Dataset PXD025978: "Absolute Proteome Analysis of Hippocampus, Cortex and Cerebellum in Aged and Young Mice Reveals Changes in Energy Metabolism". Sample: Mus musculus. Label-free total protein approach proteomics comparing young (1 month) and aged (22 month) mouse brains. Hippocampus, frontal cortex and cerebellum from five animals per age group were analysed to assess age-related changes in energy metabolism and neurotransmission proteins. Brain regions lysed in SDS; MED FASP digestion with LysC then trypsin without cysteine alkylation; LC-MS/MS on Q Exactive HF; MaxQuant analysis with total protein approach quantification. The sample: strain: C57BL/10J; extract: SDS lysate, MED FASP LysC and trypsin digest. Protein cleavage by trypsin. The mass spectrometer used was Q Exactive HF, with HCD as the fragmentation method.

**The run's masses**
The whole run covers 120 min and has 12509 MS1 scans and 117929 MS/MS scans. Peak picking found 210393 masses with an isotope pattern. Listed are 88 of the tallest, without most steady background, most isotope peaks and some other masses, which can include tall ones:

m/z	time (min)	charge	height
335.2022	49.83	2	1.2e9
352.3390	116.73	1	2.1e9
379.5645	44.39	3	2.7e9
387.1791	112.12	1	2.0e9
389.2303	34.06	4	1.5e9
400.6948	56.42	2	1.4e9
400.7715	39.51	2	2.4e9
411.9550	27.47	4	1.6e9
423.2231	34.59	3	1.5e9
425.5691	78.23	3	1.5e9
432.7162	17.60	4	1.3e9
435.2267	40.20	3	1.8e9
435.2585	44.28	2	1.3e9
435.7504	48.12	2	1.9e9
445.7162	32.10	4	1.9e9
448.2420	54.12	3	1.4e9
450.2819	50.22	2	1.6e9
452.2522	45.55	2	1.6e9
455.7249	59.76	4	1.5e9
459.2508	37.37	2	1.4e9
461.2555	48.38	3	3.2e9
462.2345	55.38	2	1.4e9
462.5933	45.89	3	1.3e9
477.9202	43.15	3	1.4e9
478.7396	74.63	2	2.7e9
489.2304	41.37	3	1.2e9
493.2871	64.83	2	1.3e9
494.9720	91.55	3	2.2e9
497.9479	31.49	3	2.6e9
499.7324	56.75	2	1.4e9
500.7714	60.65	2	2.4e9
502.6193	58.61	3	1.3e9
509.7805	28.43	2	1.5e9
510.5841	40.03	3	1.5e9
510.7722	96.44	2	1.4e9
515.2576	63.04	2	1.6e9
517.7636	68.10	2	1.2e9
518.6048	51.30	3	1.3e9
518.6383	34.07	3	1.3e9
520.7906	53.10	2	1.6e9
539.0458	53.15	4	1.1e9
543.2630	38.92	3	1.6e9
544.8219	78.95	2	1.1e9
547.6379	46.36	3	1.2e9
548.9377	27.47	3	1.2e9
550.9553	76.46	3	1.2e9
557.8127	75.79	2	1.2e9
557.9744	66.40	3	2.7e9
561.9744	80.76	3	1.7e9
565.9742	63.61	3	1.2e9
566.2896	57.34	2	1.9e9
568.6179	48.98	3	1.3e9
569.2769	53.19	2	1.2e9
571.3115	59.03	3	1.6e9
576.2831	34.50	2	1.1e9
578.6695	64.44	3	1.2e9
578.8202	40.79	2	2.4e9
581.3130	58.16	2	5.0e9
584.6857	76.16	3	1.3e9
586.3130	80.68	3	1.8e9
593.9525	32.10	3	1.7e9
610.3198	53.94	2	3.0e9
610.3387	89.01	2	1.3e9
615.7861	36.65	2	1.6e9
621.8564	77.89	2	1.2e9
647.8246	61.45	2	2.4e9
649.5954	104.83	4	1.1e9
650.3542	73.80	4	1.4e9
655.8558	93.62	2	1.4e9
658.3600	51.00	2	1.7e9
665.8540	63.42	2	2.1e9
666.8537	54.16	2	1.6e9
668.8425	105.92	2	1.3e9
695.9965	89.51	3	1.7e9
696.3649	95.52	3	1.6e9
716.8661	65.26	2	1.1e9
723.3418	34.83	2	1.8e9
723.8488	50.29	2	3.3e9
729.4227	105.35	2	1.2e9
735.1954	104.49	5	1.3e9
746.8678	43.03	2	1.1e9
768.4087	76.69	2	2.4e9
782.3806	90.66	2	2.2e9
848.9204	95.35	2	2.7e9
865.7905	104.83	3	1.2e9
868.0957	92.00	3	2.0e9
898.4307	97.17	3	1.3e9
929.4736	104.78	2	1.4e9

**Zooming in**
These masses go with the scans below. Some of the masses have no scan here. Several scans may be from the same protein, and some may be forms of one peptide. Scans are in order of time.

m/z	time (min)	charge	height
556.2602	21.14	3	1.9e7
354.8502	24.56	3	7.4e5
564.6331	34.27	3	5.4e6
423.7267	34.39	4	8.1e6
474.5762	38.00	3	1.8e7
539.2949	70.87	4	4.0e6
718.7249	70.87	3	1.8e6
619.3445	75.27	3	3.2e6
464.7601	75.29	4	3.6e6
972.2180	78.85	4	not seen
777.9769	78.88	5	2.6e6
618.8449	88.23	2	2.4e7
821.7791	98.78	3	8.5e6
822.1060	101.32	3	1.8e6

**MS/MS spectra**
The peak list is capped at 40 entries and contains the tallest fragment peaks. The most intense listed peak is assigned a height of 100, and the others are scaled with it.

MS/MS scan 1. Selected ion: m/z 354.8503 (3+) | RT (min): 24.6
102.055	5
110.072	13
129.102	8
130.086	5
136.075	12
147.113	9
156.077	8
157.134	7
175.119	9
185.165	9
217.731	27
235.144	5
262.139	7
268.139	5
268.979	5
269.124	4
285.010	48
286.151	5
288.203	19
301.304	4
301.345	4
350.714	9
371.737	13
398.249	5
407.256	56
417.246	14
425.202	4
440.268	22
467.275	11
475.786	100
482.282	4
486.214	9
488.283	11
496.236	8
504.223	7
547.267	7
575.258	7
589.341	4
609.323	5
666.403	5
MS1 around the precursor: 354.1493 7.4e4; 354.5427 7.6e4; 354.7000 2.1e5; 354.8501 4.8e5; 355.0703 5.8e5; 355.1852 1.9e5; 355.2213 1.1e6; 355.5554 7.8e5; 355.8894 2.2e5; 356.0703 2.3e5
ID: ERMSAAELR
Estimated confidence: firm, 99%
Close rivals: nothing close
Fragment assignments:
ion	m/z
a1	102.055
y1	175.119
b2-H2O	268.139
b2-NH3	269.124
b2	286.151
y2	288.203
y3	417.246
b4-H2O	486.214
y4	488.283
b4	504.223
a5	547.267
b5	575.258

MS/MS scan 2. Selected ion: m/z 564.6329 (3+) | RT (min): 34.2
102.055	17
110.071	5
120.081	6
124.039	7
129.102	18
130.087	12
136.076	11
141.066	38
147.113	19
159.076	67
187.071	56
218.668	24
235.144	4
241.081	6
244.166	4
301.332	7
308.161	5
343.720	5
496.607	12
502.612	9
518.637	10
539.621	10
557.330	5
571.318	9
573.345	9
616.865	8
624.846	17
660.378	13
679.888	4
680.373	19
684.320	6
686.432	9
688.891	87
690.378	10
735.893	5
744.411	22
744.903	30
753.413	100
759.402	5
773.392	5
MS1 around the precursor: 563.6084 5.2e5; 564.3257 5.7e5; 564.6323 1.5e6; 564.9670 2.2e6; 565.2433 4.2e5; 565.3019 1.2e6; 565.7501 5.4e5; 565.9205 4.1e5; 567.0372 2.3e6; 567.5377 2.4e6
ID: GEEGSFRGSVLQRAAK
Estimated confidence: good, 90%
Close rivals: nothing close
Fragment assignments:
ion	m/z
E immonium	102.055
F immonium	120.081
y1-H2O	129.102
y1-NH3	130.087
y1	147.113
a2	159.076
b2	187.071
y6++	343.720
y14+++	502.612
y5	573.345
y11++	616.865
y12++	660.378
y13-H2O++	679.888
y13-NH3++	680.373
y6	686.432
y13++	688.891
y14-H2O++	744.411
y14-NH3++	744.903
y14++	753.413
b15++	773.392

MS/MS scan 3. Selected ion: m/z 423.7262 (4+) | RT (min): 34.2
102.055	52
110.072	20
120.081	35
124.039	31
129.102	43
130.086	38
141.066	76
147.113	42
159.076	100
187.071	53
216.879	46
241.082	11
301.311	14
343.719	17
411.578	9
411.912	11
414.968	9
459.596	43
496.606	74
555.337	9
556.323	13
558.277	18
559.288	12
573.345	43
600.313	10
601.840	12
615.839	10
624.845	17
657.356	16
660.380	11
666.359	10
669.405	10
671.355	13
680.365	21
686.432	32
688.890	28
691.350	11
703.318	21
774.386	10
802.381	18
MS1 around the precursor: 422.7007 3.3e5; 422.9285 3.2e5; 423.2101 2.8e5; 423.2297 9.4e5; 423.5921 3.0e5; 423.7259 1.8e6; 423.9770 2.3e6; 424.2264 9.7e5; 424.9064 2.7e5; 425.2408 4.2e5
The same neutral mass as scan 2, at another charge and at about the same time. Recurring here: that scan's b2, y1, y5, y6, y6++, y12++ and y13++.
ID: GEEGSFRGSVLQRAAK
Estimated confidence: good, 90%
Close rivals: nothing close
Fragment assignments:
ion	m/z
E immonium	102.055
F immonium	120.081
y1-H2O	129.102
y1-NH3	130.086
y1	147.113
a2	159.076
b2	187.071
y6++	343.719
y11+++	411.578
y11+++ 13C	411.912
y13+++	459.596
y5-NH3	556.323
y5	573.345
y12++	660.380
y6-NH3	669.405
y6	686.432
y13++	688.890

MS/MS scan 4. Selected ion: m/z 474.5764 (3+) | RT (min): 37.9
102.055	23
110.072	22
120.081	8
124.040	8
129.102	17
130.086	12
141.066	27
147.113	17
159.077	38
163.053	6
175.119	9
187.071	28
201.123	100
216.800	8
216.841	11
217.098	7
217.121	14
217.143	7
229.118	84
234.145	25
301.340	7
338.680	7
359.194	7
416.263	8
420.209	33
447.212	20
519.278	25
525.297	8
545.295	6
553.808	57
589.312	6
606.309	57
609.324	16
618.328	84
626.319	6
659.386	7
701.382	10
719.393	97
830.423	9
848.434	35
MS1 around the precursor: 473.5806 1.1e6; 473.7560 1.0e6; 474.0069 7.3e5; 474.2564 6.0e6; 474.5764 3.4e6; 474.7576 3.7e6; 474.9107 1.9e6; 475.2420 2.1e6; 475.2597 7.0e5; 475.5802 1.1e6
Compared with scan 3, the neutral mass is about 270.17 Da lighter. The peaks in common include that scan's b2. Moved by the same mass, divided by the ion's charge: scan 3's y6 to 416.263 (y3 here), y12++ to 525.297 (y9++ here), y13++ to 553.808 (y10++ here).
ID: GEEGSFRGSVLQR
Estimated confidence: firm, 99%
Close rivals: nothing close
Fragment assignments:
ion	m/z
E immonium	102.055
F immonium	120.081
a2	159.077
y1	175.119
b2	187.071
y3	416.263
y9++	525.297
y10-NH3++	545.295
y10++	553.808
y11-H2O++	609.324
y11++	618.328
y6	659.386
Probably co-isolated: VELSVGESK, charge 2, m/z 474.26; its peaks: y1 147.113, b2 229.118, y2 234.145, y4 420.209, y5 519.278, y6 606.309, y7 719.393, y8 848.434

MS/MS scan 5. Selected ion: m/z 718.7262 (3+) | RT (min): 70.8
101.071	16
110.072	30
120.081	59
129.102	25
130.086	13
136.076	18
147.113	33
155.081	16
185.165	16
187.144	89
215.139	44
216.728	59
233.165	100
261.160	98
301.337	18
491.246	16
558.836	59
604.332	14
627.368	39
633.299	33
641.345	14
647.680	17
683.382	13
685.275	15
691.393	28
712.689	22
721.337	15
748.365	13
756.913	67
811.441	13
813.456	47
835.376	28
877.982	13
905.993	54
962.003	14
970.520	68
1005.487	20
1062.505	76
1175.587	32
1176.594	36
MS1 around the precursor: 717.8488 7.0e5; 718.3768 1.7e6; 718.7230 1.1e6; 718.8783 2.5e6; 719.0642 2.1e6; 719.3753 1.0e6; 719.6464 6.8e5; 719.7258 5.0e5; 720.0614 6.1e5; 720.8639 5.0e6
ID: TLEGQLMQHPGLGIPRPGPR
Estimated confidence: good, 90%
Close rivals: nothing close
Fragment assignments:
ion	m/z
Q immonium	101.071
H immonium	110.072
a2	187.144
b2	215.139
y11++	558.836
y17+++	604.332
y12++	627.368
y13++	691.393
y14++	756.913
y15++	813.456
y17++	905.993
y18-NH3++	962.003
y18++	970.520
Probably co-isolated: LFIGGLNTETNEK, charge 2, m/z 718.38; its peaks: y1 147.113, b2 261.160, y4 491.246, y6 721.337, y7 835.376, y9 1005.487, y10 1062.505, y11 1175.587

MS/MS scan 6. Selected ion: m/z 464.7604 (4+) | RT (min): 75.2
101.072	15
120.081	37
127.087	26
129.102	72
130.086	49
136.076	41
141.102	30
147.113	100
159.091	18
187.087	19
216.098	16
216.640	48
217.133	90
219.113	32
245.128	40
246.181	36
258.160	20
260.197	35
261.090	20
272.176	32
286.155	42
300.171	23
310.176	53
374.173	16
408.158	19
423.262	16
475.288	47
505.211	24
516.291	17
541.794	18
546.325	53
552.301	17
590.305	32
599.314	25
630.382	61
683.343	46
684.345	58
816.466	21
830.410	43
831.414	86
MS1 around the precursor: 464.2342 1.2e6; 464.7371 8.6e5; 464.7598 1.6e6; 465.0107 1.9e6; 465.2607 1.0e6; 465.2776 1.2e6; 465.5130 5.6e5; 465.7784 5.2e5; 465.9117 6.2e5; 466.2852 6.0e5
ID: VWLVHRDGFSLASQLK
Estimated confidence: good, 90%
Close rivals: nothing close
Fragment assignments:
ion	m/z
Q immonium	101.072
F immonium	120.081
y1-H2O	129.102
y1-NH3	130.086
y1	147.113
W immonium	159.091
a2	258.160
y2	260.197
b2	286.155
y4	475.288
y5	546.325
b10-H2O++	590.305
b10++	599.314

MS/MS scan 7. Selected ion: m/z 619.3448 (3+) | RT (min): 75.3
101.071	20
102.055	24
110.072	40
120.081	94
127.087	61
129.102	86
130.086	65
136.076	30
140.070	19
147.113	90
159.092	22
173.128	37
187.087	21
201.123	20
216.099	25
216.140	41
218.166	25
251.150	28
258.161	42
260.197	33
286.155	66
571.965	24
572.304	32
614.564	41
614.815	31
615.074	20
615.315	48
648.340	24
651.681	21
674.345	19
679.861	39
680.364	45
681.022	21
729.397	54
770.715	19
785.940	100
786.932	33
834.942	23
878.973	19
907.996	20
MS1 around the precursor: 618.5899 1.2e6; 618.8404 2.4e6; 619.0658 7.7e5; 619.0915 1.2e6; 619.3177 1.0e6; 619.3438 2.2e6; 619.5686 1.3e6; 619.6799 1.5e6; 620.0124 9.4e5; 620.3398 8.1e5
The same neutral mass as scan 6, at another charge and at about the same time. The peaks in common include that scan's b2, y1 and y2.
ID: VWLVHRDGFSLASQLK
Estimated confidence: good, 90%
Close rivals: nothing close
Fragment assignments:
ion	m/z
Q immonium	101.071
H immonium	110.072
F immonium	120.081
y1-H2O	129.102
y1-NH3	130.086
y1	147.113
W immonium	159.092
internal-SL-CO	173.128
internal-SL	201.123
internal-SQ	216.099
a2	258.161
y2	260.197
b2	286.155
y12++	679.861
y12++ 13C	680.364
y13++	729.397
y14++	785.940
y15++	878.973

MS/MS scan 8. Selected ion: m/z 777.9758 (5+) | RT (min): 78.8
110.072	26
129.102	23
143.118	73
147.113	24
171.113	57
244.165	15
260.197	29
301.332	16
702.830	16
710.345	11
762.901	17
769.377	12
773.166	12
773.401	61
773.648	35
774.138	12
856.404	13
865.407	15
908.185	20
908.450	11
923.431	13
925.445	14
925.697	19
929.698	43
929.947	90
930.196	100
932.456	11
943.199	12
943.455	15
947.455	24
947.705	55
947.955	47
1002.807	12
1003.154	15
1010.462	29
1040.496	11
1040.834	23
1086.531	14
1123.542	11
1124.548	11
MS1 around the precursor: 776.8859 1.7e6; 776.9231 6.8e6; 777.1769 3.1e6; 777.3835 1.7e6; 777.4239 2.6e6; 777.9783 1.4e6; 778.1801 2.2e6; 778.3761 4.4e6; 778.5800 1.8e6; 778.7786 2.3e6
ID: VASGSDLHLTDIDSDSNRGSIILDSGHLSTASSSDDLK
Estimated confidence: tentative, 60%
Close rivals: nothing close
Fragment assignments:
ion	m/z
H immonium	110.072
y1-H2O	129.102
a2	143.118
y1	147.113
b2	171.113
y2	260.197
y14++	702.830
y9	923.431
y29+++	1002.807
y10	1010.462
y30+++	1040.496
y30+++ 13C	1040.834
y11	1123.542
y11 13C	1124.548

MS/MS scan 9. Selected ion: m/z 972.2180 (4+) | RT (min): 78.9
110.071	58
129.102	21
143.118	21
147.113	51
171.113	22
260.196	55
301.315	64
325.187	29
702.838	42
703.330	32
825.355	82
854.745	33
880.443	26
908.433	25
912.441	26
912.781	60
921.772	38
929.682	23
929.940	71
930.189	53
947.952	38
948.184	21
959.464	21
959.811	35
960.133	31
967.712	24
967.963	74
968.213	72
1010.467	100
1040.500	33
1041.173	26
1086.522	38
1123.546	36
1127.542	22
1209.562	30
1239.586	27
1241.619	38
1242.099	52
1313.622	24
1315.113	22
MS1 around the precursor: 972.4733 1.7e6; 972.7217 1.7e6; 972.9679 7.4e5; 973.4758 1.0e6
ID: VASGSDLHLTDIDSDSNRGSIILDSGHLSTASSSDDLK
Estimated confidence: good, 90%
Close rivals: nothing close
Fragment assignments:
ion	m/z
H immonium	110.071
y1-H2O	129.102
a2	143.118
y1	147.113
b2	171.113
y2	260.196
y14++	702.838
y25+++	854.745
b9	880.443
b27+++	921.772
b28+++	959.464
parent-H2O++++	967.712
parent-NH3++++	967.963
parent-NH3++++ 13C	968.213
y10	1010.467
y30+++	1040.500
y11	1123.546
b22++	1127.542
b36+++	1209.562
b24++	1241.619
b26++	1313.622

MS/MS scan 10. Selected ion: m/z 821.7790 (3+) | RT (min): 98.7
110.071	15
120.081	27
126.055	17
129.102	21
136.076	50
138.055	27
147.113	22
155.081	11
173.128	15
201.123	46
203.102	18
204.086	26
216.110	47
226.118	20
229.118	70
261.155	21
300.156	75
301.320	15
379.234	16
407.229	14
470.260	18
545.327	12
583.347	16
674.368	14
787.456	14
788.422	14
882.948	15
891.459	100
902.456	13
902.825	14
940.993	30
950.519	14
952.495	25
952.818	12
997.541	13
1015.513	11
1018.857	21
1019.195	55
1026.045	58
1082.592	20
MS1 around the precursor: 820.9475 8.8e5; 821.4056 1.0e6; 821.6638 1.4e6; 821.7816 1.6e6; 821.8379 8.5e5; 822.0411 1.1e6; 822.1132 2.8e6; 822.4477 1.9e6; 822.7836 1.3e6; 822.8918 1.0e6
ID: DLALGLVPGDRLVEINGQNVENK
Estimated confidence: good, 90%
Close rivals: nothing close
Fragment assignments:
ion	m/z
y1-H2O	129.102
y1	147.113
internal-PG	155.081
a2	201.123
b2	229.118
y2	261.155
b3	300.156
b5	470.260
b6	583.347
y16-NH3++	882.948
y16++	891.459
y17++	940.993
y18++	997.541
y9	1015.513
y19++	1026.045
y20++	1082.592

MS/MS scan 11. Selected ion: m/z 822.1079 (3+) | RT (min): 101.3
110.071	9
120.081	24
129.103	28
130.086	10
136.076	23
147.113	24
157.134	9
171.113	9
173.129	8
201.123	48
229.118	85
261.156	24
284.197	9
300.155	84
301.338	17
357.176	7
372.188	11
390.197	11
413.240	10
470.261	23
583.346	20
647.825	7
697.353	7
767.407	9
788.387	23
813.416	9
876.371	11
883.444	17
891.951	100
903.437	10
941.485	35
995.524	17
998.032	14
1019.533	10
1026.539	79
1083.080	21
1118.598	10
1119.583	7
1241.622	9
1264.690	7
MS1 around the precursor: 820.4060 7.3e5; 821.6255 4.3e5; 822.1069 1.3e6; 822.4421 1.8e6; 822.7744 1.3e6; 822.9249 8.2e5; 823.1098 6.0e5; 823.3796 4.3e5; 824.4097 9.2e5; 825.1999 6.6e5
Against scan 10, the neutral mass is about 0.99 Da heavier. Recurring here: that scan's b2, b3, b5, b6, y1 and y2. Moved by the same mass, divided by the ion's charge: that scan's y16++ to 891.951, y17++ to 941.485, y18++ to 998.032, y19++ to 1026.539, y20++ to 1083.080.
ID: DLALGLVPGDRLVEIN(deam)GQNVENK
Estimated confidence: fair, 80%
Close rivals: nothing close
Fragment assignments:
ion	m/z
y1-H2O	129.103
y1-NH3	130.086
y1	147.113
internal-LG	171.113
a2	201.123
b2	229.118
y2	261.156
internal-LGL	284.197
b3	300.155
y3-H2O	372.188
y3	390.197
b4	413.240
b5	470.261
b6	583.346
y7	788.387
y16-NH3++	883.444
y16++	891.951
y17++	941.485
y18++	998.032
y19++	1026.539
y20++	1083.080
y21++	1118.598

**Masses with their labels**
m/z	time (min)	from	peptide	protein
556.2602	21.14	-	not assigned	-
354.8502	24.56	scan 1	ERMSAAELR	Myo18a
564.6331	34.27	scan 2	GEEGSFRGSVLQRAAK	Myo18a
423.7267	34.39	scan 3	GEEGSFRGSVLQRAAK	Myo18a
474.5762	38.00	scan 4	GEEGSFRGSVLQR	Myo18a
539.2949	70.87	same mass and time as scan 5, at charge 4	TLEGQLMQHPGLGIPRPGPR	Myo18a
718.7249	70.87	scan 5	TLEGQLMQHPGLGIPRPGPR	Myo18a
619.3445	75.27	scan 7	VWLVHRDGFSLASQLK	Myo18a
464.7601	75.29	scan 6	VWLVHRDGFSLASQLK	Myo18a
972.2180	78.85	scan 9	VASGSDLHLTDIDSDSNRGSIILDSGHLSTASSSDDLK	Myo18a
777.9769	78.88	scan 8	VASGSDLHLTDIDSDSNRGSIILDSGHLSTASSSDDLK (uncertain)	Myo18a, if the peptide is right
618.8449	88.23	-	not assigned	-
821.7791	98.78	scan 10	DLALGLVPGDRLVEINGQNVENK	Myo18a
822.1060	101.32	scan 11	DLALGLVPGDRLVEIN(deam)GQNVENK (uncertain)	Myo18a, if the peptide is right

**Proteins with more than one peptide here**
- Scans 1, 2, 3, 4, 5, 6, 7, 9 and 10: 7 peptides of Unconventional myosin-XVIIIa (Myo18a, Q9JMH9). These scans cover residues 26-34, 70-123, 171-190, 265-287 and 352-367 of its 2050 residues. Scans 8 and 11 may belong here too.